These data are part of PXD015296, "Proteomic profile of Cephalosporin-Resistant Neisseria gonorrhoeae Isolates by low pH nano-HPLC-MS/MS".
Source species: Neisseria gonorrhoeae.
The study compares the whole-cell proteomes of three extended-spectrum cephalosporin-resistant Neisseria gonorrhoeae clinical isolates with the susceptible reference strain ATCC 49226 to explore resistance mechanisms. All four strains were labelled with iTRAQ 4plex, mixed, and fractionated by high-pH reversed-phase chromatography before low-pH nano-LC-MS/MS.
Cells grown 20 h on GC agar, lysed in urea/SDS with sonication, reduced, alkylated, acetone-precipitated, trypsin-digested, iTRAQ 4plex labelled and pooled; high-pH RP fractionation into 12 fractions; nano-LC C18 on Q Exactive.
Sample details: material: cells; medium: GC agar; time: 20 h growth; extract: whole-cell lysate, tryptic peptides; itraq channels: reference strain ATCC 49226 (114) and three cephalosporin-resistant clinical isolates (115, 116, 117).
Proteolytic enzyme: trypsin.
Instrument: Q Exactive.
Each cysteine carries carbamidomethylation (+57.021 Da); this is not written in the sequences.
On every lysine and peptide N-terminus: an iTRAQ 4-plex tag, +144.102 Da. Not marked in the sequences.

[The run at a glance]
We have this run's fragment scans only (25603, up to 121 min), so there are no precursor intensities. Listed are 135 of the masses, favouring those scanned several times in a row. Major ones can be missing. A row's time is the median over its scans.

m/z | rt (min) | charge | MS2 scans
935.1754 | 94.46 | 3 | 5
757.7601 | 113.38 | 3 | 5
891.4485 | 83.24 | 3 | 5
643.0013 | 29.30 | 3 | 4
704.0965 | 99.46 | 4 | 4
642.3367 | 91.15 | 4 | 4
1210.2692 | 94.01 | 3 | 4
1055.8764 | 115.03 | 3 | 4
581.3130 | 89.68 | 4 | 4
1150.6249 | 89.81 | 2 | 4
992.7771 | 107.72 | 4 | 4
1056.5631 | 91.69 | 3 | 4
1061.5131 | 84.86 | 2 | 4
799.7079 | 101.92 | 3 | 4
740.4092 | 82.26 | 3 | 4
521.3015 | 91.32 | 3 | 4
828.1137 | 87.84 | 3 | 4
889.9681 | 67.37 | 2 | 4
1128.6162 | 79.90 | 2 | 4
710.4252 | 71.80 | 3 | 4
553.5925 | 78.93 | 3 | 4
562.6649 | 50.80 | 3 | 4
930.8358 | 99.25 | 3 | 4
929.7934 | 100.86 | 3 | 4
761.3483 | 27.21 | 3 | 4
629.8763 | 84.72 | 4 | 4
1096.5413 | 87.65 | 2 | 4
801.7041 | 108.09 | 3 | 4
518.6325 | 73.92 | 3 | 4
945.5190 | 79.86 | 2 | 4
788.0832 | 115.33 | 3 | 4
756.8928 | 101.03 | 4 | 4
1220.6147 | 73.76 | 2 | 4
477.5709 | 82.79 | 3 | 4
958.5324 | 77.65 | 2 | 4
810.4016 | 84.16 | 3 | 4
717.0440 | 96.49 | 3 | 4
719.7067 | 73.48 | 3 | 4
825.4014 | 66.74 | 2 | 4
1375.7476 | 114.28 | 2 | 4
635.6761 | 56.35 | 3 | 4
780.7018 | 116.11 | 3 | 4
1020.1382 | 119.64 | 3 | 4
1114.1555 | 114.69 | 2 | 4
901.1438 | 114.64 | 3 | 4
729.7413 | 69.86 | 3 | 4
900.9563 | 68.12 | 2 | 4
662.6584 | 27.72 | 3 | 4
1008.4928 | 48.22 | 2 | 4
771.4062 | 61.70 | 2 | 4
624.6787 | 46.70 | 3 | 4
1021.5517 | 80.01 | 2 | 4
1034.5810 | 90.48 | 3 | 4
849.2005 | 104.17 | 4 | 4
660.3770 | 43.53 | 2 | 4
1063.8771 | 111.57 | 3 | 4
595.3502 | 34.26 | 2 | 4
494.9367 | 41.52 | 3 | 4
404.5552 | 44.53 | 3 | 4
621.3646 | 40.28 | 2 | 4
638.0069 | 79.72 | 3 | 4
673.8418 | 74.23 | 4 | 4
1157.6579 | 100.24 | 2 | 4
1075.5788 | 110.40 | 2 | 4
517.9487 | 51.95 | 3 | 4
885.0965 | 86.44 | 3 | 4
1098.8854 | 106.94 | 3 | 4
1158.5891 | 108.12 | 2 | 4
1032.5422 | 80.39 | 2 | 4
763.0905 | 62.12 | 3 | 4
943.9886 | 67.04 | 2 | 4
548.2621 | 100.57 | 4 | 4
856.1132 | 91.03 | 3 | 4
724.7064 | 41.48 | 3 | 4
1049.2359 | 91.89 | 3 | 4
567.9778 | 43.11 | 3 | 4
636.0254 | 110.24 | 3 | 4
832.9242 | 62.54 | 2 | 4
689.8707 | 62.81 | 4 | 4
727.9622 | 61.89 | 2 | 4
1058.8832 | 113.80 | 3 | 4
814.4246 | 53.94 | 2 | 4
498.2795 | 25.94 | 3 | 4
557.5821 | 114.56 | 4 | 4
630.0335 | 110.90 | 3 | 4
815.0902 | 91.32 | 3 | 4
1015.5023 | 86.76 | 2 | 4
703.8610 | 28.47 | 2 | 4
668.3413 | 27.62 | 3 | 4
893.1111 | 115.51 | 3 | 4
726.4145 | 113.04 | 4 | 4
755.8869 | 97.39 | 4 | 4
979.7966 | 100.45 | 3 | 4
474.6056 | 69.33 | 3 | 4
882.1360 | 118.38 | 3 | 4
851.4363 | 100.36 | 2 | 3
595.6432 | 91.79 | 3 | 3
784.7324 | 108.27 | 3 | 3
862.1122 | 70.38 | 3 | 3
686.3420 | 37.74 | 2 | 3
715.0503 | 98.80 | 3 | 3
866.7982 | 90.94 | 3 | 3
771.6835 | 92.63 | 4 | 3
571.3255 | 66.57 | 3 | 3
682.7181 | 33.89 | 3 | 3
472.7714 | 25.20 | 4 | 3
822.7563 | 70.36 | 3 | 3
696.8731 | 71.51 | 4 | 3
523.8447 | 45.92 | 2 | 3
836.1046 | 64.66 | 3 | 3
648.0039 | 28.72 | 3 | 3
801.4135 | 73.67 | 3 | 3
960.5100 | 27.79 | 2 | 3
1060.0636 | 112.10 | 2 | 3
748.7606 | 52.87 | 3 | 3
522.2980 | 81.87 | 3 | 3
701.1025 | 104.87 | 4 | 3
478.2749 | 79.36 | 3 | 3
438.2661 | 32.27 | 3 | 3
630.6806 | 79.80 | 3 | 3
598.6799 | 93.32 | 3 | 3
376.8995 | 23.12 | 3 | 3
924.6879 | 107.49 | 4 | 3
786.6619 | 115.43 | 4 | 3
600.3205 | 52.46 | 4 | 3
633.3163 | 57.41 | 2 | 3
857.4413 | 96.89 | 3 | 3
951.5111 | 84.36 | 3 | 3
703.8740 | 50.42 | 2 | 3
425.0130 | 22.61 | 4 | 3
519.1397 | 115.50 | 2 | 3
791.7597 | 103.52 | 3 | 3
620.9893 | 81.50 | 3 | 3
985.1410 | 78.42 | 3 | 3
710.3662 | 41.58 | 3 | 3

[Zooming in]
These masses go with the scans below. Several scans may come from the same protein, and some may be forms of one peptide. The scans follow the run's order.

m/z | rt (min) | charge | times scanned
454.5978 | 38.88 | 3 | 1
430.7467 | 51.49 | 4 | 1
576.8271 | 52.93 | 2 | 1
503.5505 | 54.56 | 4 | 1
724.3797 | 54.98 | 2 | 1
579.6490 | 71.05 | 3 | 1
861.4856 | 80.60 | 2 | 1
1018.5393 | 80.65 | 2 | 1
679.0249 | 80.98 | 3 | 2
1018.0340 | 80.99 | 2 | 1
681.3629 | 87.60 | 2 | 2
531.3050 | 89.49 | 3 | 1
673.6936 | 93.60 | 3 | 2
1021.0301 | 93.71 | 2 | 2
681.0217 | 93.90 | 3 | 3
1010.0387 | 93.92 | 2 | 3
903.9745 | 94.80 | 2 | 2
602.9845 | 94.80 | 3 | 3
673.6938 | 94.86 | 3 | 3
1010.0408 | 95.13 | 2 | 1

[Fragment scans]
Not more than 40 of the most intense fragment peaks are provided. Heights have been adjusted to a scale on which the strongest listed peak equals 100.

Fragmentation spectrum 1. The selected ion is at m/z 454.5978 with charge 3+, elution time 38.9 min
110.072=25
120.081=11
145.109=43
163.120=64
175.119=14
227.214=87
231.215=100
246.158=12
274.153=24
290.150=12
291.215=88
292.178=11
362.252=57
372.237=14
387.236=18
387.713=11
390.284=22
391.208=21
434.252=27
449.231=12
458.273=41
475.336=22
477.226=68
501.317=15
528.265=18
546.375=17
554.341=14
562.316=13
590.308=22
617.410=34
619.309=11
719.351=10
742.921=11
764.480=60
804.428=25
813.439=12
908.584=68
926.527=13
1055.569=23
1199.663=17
Matched peaks: 145.109 intact tag; 175.119 y1; 554.341 b4-H2O; 372.237 b2; 619.309 y5
Assignment: LNVTAVQTQSR via the M+1 peak, 25%; alternatively something else, 75%

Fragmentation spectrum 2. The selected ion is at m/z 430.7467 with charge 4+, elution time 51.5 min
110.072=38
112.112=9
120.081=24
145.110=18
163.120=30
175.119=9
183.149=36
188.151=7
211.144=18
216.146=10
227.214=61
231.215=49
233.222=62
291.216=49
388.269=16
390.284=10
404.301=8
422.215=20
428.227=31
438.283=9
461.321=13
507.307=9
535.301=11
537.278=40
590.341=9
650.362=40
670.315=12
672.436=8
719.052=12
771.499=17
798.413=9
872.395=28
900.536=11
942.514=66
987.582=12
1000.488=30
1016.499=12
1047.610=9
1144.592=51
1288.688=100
Matched peaks: 291.216 y1; 110.072 immonium H; 120.081 immonium F; 422.215 b2; 145.110 intact tag; 771.499 y6; 388.269 y2; 535.301 b3; 900.536 y7; 507.307 a3; 1047.610 y8; 672.436 y5
Assignment: YNIHFEVAGRPK via the M+1 peak, 99%

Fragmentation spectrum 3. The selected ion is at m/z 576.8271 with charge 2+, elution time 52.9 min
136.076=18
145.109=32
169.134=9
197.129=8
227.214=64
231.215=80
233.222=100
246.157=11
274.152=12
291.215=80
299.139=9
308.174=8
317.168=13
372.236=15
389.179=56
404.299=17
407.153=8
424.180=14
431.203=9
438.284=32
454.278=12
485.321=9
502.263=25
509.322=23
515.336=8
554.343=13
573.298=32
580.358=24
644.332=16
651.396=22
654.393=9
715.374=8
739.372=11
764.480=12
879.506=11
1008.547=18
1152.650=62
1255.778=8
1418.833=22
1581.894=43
Matched peaks: 291.215 y1; 1152.650 p; 389.179 b2; 145.109 intact tag; 573.298 b4; 438.284 y2; 502.263 b3; 580.358 y4; 509.322 y3; 651.396 y5; 644.332 b5; 764.480 y6; 274.152 b1; 879.506 y7; 246.157 a1; 715.374 b6
Assignment: EDLAAAFK, 99%

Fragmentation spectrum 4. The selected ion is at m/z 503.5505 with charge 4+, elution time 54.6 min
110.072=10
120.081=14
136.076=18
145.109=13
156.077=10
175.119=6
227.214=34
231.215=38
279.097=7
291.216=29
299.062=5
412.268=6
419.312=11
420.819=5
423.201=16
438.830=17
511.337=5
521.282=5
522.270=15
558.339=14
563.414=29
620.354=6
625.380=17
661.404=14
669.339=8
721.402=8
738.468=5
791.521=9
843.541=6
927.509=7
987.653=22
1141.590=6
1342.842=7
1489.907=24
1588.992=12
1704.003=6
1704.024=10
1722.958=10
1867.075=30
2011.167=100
Matched peaks: 2011.167 p; 291.216 y1; 563.414 y2; 1489.907 y10; 987.653 y6; 136.076 immonium Y; 423.201 b2; 522.270 b3; 661.404 y3-NH3; 120.081 immonium F; 145.109 intact tag; 1588.992 y11; 791.521 y4; 669.339 b4; 1342.842 y9; 1704.003 y12
Assignment: YDVFAQRPVLDKK, 99%

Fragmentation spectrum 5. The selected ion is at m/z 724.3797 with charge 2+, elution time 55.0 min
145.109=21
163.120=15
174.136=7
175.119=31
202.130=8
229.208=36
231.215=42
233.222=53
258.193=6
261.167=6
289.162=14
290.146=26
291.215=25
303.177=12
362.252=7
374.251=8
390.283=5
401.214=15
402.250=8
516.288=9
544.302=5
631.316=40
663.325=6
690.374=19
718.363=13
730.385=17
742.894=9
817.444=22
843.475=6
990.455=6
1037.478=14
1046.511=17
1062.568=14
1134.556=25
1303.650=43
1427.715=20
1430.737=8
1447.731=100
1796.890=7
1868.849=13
Matched peaks: 631.316 b5; 175.119 y1; 290.146 y2; 817.444 y7; 145.109 intact tag; 730.385 b6; 1046.511 y9; 289.162 b2; 718.363 y6; 516.288 b4; 202.130 b1; 402.250 b3; 374.251 a3; 174.136 a1; 261.167 a2; 843.475 b7
Assignment: GSINDVLISDDR, 99%

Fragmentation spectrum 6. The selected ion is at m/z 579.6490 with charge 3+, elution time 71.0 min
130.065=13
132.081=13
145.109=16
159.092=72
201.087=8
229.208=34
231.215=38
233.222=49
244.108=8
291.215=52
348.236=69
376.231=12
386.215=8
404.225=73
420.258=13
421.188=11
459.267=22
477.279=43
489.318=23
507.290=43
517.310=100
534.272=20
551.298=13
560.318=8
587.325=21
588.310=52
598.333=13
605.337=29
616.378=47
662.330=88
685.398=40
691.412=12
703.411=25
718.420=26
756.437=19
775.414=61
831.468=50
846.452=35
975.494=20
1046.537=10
Matched peaks: 662.330 b4; 775.414 b5; 291.215 y1; 507.290 y3; 846.452 b6; 534.272 b3; 975.494 b7; 145.109 intact tag; 598.333 b4-CH4SO; 420.258 y2; 691.412 y5; 421.188 b2; 1046.537 b8; 560.318 y4-H2O
Assignment: EM[Oxidation]LQLAEALASEK, 99%
Apparently also in the isolation window: TSALVSAGWLQEGK/3 at m/z 578.99, with 348.236 y2; 404.225 b3; 477.279 y3; 517.310 b4; 605.337 y4; 616.378 b5; 703.411 b6; 718.420 y5; 831.468 b8

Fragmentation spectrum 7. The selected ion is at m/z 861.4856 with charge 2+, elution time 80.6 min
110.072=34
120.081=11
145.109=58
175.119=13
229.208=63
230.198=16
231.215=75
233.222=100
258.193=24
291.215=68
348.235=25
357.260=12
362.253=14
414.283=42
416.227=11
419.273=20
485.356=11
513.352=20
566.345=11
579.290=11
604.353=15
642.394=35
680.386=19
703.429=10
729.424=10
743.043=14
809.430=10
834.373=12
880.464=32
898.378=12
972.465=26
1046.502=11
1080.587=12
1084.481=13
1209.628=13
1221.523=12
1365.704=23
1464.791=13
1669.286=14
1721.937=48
Matched peaks: 291.215 y1; 145.109 intact tag; 414.283 b3; 642.394 b5; 880.464 y7; 348.235 y2; 258.193 b1; 1365.704 y12; 513.352 b4; 419.273 y3; 680.386 y5; 230.198 a1; 1464.791 y13; 1209.628 y10; 1080.587 y9; 357.260 b2; 485.356 a4; 566.345 y4; 120.081 immonium F; 729.424 b6; 809.430 y6
Assignment: IVGVESIAENFAGK, 99%

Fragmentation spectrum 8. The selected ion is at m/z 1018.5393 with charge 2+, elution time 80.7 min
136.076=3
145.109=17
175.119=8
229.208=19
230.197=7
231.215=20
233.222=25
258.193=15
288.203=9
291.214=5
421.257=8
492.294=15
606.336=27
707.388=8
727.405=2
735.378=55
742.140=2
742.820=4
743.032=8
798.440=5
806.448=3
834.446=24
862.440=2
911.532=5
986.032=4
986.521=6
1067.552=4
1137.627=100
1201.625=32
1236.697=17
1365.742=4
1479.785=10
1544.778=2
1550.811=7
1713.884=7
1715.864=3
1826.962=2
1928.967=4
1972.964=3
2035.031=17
Matched peaks: 1137.627 y11-CH4SO; 735.378 b5; 1201.625 y11; 606.336 b4; 834.446 b6; 1236.697 y12-CH4SO; 145.109 intact tag; 492.294 b3; 258.193 b1; 1479.785 y14-CH4SO; 288.203 y2; 421.257 b2; 707.388 a5; 175.119 y1; 1713.884 y16-CH4SO; 230.197 a1; 1550.811 y15-CH4SO; 798.440 y8-CH4SO; 911.532 y9-CH4SO; 986.032 p-CH4SO++; 1365.742 y13-CH4SO; 806.448 a6; 136.076 immonium Y; 862.440 y8; 727.405 y7-CH4SO
Assignment: LYANEVPEIAGGM[Oxidation]LEIR via the M+1 peak, 99%

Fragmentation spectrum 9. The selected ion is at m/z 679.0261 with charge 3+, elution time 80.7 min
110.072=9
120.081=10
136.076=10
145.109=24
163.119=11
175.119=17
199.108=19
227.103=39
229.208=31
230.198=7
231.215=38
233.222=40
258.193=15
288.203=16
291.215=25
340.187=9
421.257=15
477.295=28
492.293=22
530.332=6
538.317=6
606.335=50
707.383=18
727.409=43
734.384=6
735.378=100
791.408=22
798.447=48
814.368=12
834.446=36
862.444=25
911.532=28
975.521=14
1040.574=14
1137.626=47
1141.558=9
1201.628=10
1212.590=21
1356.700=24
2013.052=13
Matched peaks: 735.378 b5; 606.335 b4; 798.447 y8-CH4SO; 1137.626 y11-CH4SO; 727.409 y7-CH4SO; 834.446 b6; 911.532 y9-CH4SO; 862.444 y8; 145.109 intact tag; 492.293 b3; 791.408 y7; 707.383 a5; 175.119 y1; 288.203 y2; 258.193 b1; 421.257 b2; 1040.574 y10-CH4SO; 975.521 y9; 136.076 immonium Y; 1201.628 y11; 340.187 internal PEI; 230.198 a1; 530.332 y4; 734.384 y6
Assignment: LYANEVPEIAGGM[Oxidation]LEIR, 99%

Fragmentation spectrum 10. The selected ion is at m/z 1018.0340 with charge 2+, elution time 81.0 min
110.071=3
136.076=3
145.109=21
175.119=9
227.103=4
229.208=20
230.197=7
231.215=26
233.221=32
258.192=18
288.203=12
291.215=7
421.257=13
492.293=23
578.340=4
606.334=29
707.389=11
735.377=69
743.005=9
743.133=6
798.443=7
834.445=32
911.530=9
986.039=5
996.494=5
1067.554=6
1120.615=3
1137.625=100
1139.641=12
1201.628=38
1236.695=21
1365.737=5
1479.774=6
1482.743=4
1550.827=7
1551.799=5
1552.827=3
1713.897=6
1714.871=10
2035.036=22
The same neutral mass as scan 9, in a different charge state and at about the same time. Shared peaks include scan 9's b2, b3, b4, b5, b6, y1, y2 and y11.
Matched peaks: 1137.625 y11-CH4SO; 735.377 b5; 1201.628 y11; 834.445 b6; 606.334 b4; 492.293 b3; 145.109 intact tag; 1236.695 y12-CH4SO; 258.192 b1; 421.257 b2; 288.203 y2; 175.119 y1; 911.530 y9-CH4SO; 230.197 a1; 798.443 y8-CH4SO; 1479.774 y14-CH4SO; 1365.737 y13-CH4SO; 986.039 p-CH4SO++; 227.103 internal PE; 578.340 a4; 136.076 immonium Y
Assignment: LYANEVPEIAGGM[Oxidation]LEIR, 99%

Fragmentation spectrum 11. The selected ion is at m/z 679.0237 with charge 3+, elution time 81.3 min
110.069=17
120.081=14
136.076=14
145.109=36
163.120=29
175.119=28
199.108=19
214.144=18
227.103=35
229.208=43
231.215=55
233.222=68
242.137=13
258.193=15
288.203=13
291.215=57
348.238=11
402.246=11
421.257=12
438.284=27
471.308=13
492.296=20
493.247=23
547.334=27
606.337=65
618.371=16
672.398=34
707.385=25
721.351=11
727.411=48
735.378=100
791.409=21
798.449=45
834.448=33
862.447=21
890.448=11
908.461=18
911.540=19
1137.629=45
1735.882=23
The same neutral mass as scan 10, in a different charge state and at about the same time. The peaks in common include scan 10's b1, b2, b3, b4, b5, b6, y1 and y2.
Matched peaks: 735.378 b5; 606.337 b4; 727.411 y7-CH4SO; 798.449 y8-CH4SO; 1137.629 y11-CH4SO; 145.109 intact tag; 834.448 b6; 175.119 y1; 707.385 a5; 862.447 y8; 791.409 y7; 492.296 b3; 258.193 b1; 136.076 immonium Y; 288.203 y2; 421.257 b2
Assignment: LYANEVPEIAGGM[Oxidation]LEIR, 99%

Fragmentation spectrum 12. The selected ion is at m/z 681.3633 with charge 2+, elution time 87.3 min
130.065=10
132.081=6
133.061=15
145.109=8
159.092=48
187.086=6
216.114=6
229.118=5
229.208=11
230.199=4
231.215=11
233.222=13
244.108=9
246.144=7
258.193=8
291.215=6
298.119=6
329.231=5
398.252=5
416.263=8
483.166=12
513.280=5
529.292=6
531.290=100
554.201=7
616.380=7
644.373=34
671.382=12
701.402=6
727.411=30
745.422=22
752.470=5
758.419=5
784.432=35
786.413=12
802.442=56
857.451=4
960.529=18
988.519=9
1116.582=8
Matched peaks: 531.290 b4; 802.442 b7; 159.092 immonium W; 784.432 b7-H2O; 644.373 b5; 727.411 b6-H2O; 745.422 b6; 960.529 a8; 133.061 y1; 244.108 internal GW; 988.519 b8; 1116.582 b9; 145.109 intact tag; 258.193 b1; 416.263 b3; 246.144 y2; 616.380 a5; 216.114 internal GW-CO; 398.252 b3-H2O; 229.118 y2-NH3; 329.231 b2; 513.280 b4-H2O; 230.199 a1
Assignment: LASDLTGWQLN, 99%

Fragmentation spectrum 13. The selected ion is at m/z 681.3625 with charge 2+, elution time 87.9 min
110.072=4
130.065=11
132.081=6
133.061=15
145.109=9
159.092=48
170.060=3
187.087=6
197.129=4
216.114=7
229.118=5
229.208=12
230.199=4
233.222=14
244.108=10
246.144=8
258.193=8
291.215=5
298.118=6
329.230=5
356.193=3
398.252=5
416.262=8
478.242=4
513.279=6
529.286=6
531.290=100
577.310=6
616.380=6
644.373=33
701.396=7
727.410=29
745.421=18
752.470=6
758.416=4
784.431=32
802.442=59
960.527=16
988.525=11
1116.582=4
Same precursor as scan 12. The peaks in common include that scan's b4, b5, b6, b7, b8, b9, y1 and y2.
Matched peaks: 531.290 b4; 802.442 b7; 159.092 immonium W; 644.373 b5; 784.431 b7-H2O; 727.410 b6-H2O; 745.421 b6; 960.527 a8; 133.061 y1; 988.525 b8; 244.108 internal GW; 145.109 intact tag; 258.193 b1; 416.262 b3; 246.144 y2; 216.114 internal GW-CO; 513.279 b4-H2O; 616.380 a5; 229.118 y2-NH3; 329.230 b2; 398.252 b3-H2O; 230.199 a1; 1116.582 b9; 356.193 y3-H2O
Assignment: LASDLTGWQLN, 99%

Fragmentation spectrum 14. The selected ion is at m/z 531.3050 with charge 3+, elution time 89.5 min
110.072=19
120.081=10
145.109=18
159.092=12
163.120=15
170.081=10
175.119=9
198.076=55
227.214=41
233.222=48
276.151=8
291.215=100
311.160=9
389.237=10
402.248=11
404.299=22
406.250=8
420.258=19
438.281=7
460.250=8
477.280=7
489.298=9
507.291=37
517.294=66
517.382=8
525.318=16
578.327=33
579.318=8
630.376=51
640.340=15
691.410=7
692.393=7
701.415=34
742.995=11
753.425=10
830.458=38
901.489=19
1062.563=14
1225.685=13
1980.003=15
Compared with scan 6, the neutral mass is about 145.03 Da lighter. Shared peaks include that scan's y1, y2, y3 and y5. Moved by the same mass: scan 6's b2 to 276.151 (b1 here), b3 to 389.237 (b2 here), b4 to 517.294 (b3 here), b5 to 630.376 (b4 here), b6 to 701.415 (b5 here).
Matched peaks: 291.215 y1; 517.294 b3; 630.376 b4; 830.458 b6; 507.291 y3; 701.415 b5; 578.327 y4; 420.258 y2; 901.489 b7; 145.109 intact tag; 402.248 y2-H2O; 389.237 b2; 489.298 a3; 276.151 b1; 691.410 y5
Assignment: MLQLAEALASEK, 99%

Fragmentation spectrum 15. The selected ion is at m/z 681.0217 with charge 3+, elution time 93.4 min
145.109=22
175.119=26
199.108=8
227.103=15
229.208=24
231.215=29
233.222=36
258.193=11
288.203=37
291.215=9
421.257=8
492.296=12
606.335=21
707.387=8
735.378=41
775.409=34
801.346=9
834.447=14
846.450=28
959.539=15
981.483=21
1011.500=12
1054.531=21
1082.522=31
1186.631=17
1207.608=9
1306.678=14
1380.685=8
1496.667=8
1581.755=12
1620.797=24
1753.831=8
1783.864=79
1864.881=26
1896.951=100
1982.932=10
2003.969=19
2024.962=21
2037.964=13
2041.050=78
Relative to scan 9, the neutral mass is about 5.99 Da heavier. Recurring here: that scan's b1, b2, b3, b4, b5, b6, y1 and y2. Shifted by that mass: scan 9's y11 to 1207.608.
Matched peaks: 1783.864 y16; 2041.050 p; 735.378 b5; 288.203 y2; 775.409 y7; 1082.522 b8; 846.450 y8; 175.119 y1; 1620.797 y15; 145.109 intact tag; 606.335 b4; 1054.531 a8; 959.539 y9; 834.447 b6; 1306.678 y12; 492.296 b3; 258.193 b1; 1207.608 y11; 421.257 b2; 1380.685 b12; 707.387 a5
Assignment: LYANEVPEIAGGMLEIR with a sodium ion in place of a proton (+21.982 Da) (unlocalised), 90%

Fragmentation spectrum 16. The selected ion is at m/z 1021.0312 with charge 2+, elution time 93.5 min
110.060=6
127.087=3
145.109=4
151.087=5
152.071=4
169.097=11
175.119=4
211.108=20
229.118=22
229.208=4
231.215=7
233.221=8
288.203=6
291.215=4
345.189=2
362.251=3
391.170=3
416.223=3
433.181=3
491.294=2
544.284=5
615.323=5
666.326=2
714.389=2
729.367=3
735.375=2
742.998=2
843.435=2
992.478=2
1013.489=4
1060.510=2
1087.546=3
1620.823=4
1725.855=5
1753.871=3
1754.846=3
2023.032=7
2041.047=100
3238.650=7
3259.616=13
Matched peaks: 2041.047 p; 288.203 y2; 1725.855 a15; 145.109 intact tag; 175.119 y1; 1620.823 y15; 1753.871 b15; 735.375 b5
Assignment: LYANEVPEIAGGMLEIR with a sodium ion in place of a proton (+21.982 Da); the site is not settled, 40%; alternatively something else, 60%

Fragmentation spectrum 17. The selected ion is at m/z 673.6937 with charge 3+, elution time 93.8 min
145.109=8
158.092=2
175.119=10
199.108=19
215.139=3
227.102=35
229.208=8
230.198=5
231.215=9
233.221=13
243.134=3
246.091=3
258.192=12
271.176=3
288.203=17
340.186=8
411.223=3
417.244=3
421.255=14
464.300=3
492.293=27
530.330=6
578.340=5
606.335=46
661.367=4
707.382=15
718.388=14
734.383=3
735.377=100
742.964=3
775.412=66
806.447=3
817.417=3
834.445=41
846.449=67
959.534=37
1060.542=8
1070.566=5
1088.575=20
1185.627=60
Against scan 11, this peptide measures about 15.99 Da lighter. Recurring here: scan 11's b1, b2, b3, b4, b5, b6, y1 and y2. Moved by the same mass: scan 11's y7 to 775.412, y8 to 846.449.
Matched peaks: 735.377 b5; 846.449 y8; 775.412 y7; 1185.627 y11; 606.335 b4; 834.445 b6; 959.534 y9; 227.102 internal PE; 492.293 b3; 1088.575 y10; 199.108 internal PE-CO; 288.203 y2; 707.382 a5; 421.255 b2; 718.388 y6; 258.192 b1; 175.119 y1; 340.186 internal PEI; 145.109 intact tag; 1060.542 b8; 530.330 y4; 578.340 a4; 230.198 a1; 1070.566 y10-H2O; 661.367 y5; 271.176 y2-NH3; 464.300 a3; 243.134 internal EI; 806.447 a6; 411.223 internal PEIA; 417.244 y3; 215.139 internal EI-CO; 246.091 internal GGM; 817.417 b6-NH3; 158.092 y1-NH3
Assignment: LYANEVPEIAGGMLEIR, 99%

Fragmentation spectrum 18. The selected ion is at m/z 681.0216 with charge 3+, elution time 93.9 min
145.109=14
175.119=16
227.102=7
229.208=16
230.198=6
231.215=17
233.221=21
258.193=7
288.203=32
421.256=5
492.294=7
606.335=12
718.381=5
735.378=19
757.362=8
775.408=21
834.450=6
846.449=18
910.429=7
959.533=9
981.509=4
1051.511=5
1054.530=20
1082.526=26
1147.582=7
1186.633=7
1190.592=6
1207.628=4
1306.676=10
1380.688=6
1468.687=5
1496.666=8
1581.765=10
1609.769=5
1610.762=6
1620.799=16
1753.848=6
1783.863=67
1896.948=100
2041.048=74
Matched peaks: -
Assignment: no peptide assigned

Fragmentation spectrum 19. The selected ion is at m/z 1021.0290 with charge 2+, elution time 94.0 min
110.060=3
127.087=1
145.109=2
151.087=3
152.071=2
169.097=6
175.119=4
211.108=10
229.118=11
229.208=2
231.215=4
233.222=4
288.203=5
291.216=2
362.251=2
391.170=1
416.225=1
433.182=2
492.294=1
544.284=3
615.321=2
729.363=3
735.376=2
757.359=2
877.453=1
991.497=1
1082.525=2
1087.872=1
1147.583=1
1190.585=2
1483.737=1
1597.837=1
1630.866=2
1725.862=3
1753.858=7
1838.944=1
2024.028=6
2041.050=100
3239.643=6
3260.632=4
Matched peaks: 2041.050 p; 1753.858 b15; 288.203 y2; 175.119 y1; 1725.862 a15; 145.109 intact tag; 735.376 b5; 1082.525 b8; 1190.585 y11-NH3; 492.294 b3
Assignment: LYANEVPEIAGGMLEIR with a sodium ion in place of a proton (+21.982 Da) (unlocalised), 40%; alternatively something else, 60%

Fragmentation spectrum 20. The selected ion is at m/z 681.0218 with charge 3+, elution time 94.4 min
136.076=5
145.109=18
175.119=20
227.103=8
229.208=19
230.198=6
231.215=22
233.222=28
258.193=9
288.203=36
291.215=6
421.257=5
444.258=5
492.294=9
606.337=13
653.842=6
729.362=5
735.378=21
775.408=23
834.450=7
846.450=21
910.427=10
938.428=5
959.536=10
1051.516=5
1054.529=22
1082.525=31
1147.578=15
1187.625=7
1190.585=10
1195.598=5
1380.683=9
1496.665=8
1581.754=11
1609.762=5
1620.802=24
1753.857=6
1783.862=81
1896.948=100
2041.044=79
Matched peaks: -
Assignment: no reliable match

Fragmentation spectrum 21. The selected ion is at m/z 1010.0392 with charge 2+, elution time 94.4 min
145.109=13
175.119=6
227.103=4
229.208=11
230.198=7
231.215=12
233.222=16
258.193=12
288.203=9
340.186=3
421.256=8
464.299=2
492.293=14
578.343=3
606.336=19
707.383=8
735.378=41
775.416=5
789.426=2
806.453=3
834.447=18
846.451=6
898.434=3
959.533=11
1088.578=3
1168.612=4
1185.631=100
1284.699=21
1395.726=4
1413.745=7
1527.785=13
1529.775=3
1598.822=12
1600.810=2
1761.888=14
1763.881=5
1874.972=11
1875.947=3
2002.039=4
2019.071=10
The same neutral mass as scan 17, at another charge. Recurring here: scan 17's b6, y1, y2, y7, y8, y9, y10 and y11.
Matched peaks: 1185.631 y11; 735.378 b5; 1284.699 y12; 606.336 b4; 834.447 b6; 492.293 b3; 1761.888 y16; 145.109 intact tag; 1527.785 y14; 1598.822 y15; 258.193 b1; 959.533 y9; 2019.071 p; 288.203 y2; 421.256 b2; 707.383 y13++; 1413.745 y13; 230.198 a1; 846.451 y8; 175.119 y1; 775.416 y7; 1395.726 y13-H2O; 227.103 internal PE; 1168.612 y11-NH3; 1088.578 y10; 340.186 internal PEI; 578.343 a4; 806.453 a6; 464.299 a3
Assignment: LYANEVPEIAGGMLEIR, 99%

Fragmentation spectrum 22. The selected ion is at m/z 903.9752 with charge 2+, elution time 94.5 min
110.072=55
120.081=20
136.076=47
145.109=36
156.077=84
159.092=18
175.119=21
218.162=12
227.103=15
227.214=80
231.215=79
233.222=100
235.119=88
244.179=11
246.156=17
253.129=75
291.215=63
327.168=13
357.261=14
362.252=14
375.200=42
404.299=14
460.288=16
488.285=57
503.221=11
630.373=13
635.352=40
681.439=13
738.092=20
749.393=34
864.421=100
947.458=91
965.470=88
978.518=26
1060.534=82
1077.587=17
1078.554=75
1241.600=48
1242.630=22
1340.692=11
Matched peaks: 864.421 b6; 947.458 b7-H2O; 965.470 b7; 235.119 y2-H2O; 156.077 y1; 1060.534 b8-H2O; 253.129 y2; 1078.554 b8; 488.285 b3; 110.072 immonium H; 136.076 immonium Y; 375.200 b2; 635.352 b4; 145.109 intact tag; 749.393 b5; 120.081 immonium F; 246.156 b1; 460.288 a3; 218.162 a1; 1340.692 b10
Assignment: TELFNDTIYVLTPH, 99%

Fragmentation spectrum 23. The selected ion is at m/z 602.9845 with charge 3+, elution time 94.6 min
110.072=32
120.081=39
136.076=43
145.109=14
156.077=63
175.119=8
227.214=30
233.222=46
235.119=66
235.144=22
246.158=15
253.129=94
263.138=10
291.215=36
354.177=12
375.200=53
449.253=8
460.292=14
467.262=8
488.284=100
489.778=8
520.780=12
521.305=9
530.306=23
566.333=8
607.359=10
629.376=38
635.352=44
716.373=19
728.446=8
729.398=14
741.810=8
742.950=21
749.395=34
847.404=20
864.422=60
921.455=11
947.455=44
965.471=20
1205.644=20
The same neutral mass as scan 22, in a different charge state and at about the same time. Recurring here: that scan's b2, b3, b4, b5, b6, b7, y1 and y2.
Matched peaks: 488.284 b3; 253.129 y2; 235.119 y2-H2O; 156.077 y1; 864.422 b6; 375.200 b2; 635.352 b4; 947.455 b7-H2O; 136.076 immonium Y; 120.081 immonium F; 749.395 b5; 110.072 immonium H; 235.144 internal YV-CO; 965.471 b7; 246.158 b1; 460.292 a3; 729.398 y6; 145.109 intact tag; 520.780 y9-H2O++; 354.177 y3; 263.138 internal YV; 607.359 a4; 467.262 y4; 566.333 y5; 449.253 y4-H2O
Assignment: TELFNDTIYVLTPH, 99%

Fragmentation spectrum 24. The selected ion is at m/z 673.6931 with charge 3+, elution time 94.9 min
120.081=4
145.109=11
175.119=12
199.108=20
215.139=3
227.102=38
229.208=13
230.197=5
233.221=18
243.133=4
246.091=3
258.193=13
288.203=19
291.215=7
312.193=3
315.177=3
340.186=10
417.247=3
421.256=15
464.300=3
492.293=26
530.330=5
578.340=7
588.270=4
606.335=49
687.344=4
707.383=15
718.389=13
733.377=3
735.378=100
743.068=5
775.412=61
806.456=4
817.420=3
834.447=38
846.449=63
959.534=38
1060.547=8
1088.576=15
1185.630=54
The same precursor as scan 17. Shared peaks include scan 17's y3, y4, y6, y7, y8, y9, y10 and y11.
Matched peaks: 735.378 b5; 846.449 y8; 775.412 y7; 1185.630 y11; 606.335 b4; 227.102 internal PE; 834.447 b6; 959.534 y9; 492.293 b3; 199.108 internal PE-CO; 288.203 y2; 421.256 b2; 707.383 a5; 1088.576 y10; 718.389 y6; 258.193 b1; 175.119 y1; 145.109 intact tag; 340.186 internal PEI; 1060.547 b8; 578.340 a4; 230.197 a1; 530.330 y4; 243.133 internal EI; 806.456 a6; 246.091 internal GGM; 817.420 b6-NH3; 464.300 a3; 215.139 internal EI-CO; 417.247 y3
Assignment: LYANEVPEIAGGMLEIR, 99%

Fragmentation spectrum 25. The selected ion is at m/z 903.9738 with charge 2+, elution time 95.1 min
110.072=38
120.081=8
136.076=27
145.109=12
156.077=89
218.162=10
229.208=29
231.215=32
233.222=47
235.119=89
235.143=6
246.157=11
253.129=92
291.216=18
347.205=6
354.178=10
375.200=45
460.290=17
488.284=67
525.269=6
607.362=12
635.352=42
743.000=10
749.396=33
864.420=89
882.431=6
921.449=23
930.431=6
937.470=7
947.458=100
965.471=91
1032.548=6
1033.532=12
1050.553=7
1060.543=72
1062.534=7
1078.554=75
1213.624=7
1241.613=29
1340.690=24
The same neutral mass as scan 23, in a different charge state and at about the same time. Recurring here: scan 23's b3, b4, b5, b6, b7, y1, y2 and y3.
Matched peaks: 947.458 b7-H2O; 253.129 y2; 965.471 b7; 864.420 b6; 235.119 y2-H2O; 156.077 y1; 1078.554 b8; 1060.543 b8-H2O; 488.284 b3; 375.200 b2; 635.352 b4; 110.072 immonium H; 749.396 b5; 1241.613 b9; 136.076 immonium Y; 1340.690 b10; 460.290 a3; 145.109 intact tag; 246.157 b1; 354.178 y3; 218.162 a1; 120.081 immonium F; 1213.624 a9; 937.470 a7; 1050.553 a8; 347.205 a2
Assignment: TELFNDTIYVLTPH, 99%

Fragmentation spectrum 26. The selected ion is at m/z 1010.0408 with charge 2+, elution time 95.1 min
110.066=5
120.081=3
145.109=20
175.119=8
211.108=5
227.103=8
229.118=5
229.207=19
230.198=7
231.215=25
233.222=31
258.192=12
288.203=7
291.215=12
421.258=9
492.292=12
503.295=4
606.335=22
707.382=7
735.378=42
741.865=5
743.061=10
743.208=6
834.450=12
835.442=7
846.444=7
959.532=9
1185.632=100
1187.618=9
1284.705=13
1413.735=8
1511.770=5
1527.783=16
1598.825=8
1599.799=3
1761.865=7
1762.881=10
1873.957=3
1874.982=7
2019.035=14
Same precursor as scan 21. Shared peaks include that scan's y9, y11, y12, y13, y13++, y14, y15 and y16.
Matched peaks: 1185.632 y11; 735.378 b5; 606.335 b4; 145.109 intact tag; 1527.783 y14; 1284.705 y12; 258.192 b1; 492.292 b3; 834.450 b6; 1762.881 y16 isotope; 421.258 b2; 959.532 y9; 175.119 y1; 1413.735 y13; 1598.825 y15; 227.103 internal PE; 230.198 a1; 288.203 y2; 1761.865 y16; 707.382 y13++; 846.444 y8; 229.118 internal EV; 211.108 internal EV-H2O
Assignment: LYANEVPEIAGGMLEIR, 99%

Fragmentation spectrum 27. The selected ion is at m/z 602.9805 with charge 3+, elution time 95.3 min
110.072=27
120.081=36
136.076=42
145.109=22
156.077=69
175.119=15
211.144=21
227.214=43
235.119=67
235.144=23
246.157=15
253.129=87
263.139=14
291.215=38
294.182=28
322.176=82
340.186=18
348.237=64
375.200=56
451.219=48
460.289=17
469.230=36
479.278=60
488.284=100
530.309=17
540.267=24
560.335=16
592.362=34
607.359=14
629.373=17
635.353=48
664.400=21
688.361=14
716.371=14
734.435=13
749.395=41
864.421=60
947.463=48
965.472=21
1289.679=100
The same precursor as scan 23. The peaks in common include that scan's b2, b3, b4, b5, b6, b7, y1 and y2.
Matched peaks: 488.284 b3; 253.129 y2; 156.077 y1; 235.119 y2-H2O; 864.421 b6; 375.200 b2; 947.463 b7-H2O; 635.353 b4; 136.076 immonium Y; 749.395 b5; 120.081 immonium F; 110.072 immonium H; 235.144 internal YV-CO; 145.109 intact tag; 965.472 b7; 460.289 a3; 246.157 b1; 263.139 internal YV; 607.359 a4
Assignment: TELFNDTIYVLTPH, 90%

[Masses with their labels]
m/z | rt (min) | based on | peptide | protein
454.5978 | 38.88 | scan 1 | LNVTAVQTQSR via the M+1 peak (only a guess) | relA, if the peptide is right
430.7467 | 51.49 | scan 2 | YNIHFEVAGRPK via the M+1 peak | relA
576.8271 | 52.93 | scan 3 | EDLAAAFK | relA
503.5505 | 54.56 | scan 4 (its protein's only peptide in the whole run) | YDVFAQRPVLDKK | hpnC (rests on one peptide)
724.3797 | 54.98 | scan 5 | GSINDVLISDDR | NADH oxidase (Q5F7J3)
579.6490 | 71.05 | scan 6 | EM[Oxidation]LQLAEALASEK | nusA
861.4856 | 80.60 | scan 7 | IVGVESIAENFAGK | NADH oxidase (Q5F7J3)
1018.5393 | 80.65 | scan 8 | LYANEVPEIAGGM[Oxidation]LEIR via the M+1 peak | nusA
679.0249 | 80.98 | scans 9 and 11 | LYANEVPEIAGGM[Oxidation]LEIR | nusA
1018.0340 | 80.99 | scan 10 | LYANEVPEIAGGM[Oxidation]LEIR | nusA
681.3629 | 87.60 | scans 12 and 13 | LASDLTGWQLN | nusA
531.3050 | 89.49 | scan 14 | MLQLAEALASEK | nusA
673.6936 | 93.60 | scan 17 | LYANEVPEIAGGMLEIR | nusA
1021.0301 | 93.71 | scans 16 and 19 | LYANEVPEIAGGMLEIR plus a sodium ion in place of a proton (+21.982 Da), site not determined (only a guess) | nusA, if the peptide is right
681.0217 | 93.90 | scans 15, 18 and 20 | LYANEVPEIAGGMLEIR and a sodium ion in place of a proton (+21.982 Da), position not fixed by the fragments | nusA
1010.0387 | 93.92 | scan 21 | LYANEVPEIAGGMLEIR | nusA
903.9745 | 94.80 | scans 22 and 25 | TELFNDTIYVLTPH | relA
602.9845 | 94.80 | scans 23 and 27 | TELFNDTIYVLTPH | relA
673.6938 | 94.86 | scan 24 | LYANEVPEIAGGMLEIR | nusA
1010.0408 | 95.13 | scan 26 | LYANEVPEIAGGMLEIR | nusA

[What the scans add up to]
- Scans 2, 3, 22, 23, 25 and 27: 3 peptides of GTP pyrophosphokinase (relA, A0AB74EAM8). These scans cover residues 252-263 and 399-420 of its 737 residues. Scan 1 may belong here too.
- Scans 5 and 7: 2 peptides of NADH oxidase (NGO_1184, Q5F7J3). These scans cover residues 43-54 and 358-371 of its 372 residues.
- Scans 6, 8, 9, 10, 11, 12, 13, 14, 15, 17, 21, 24 and 26: 4 peptides of Transcription termination/antitermination protein NusA (nusA, A0AB74EQW2). These scans cover residues 7-19, 219-235 and 338-348 of its 503 residues. Scans 16 and 19 may belong here too.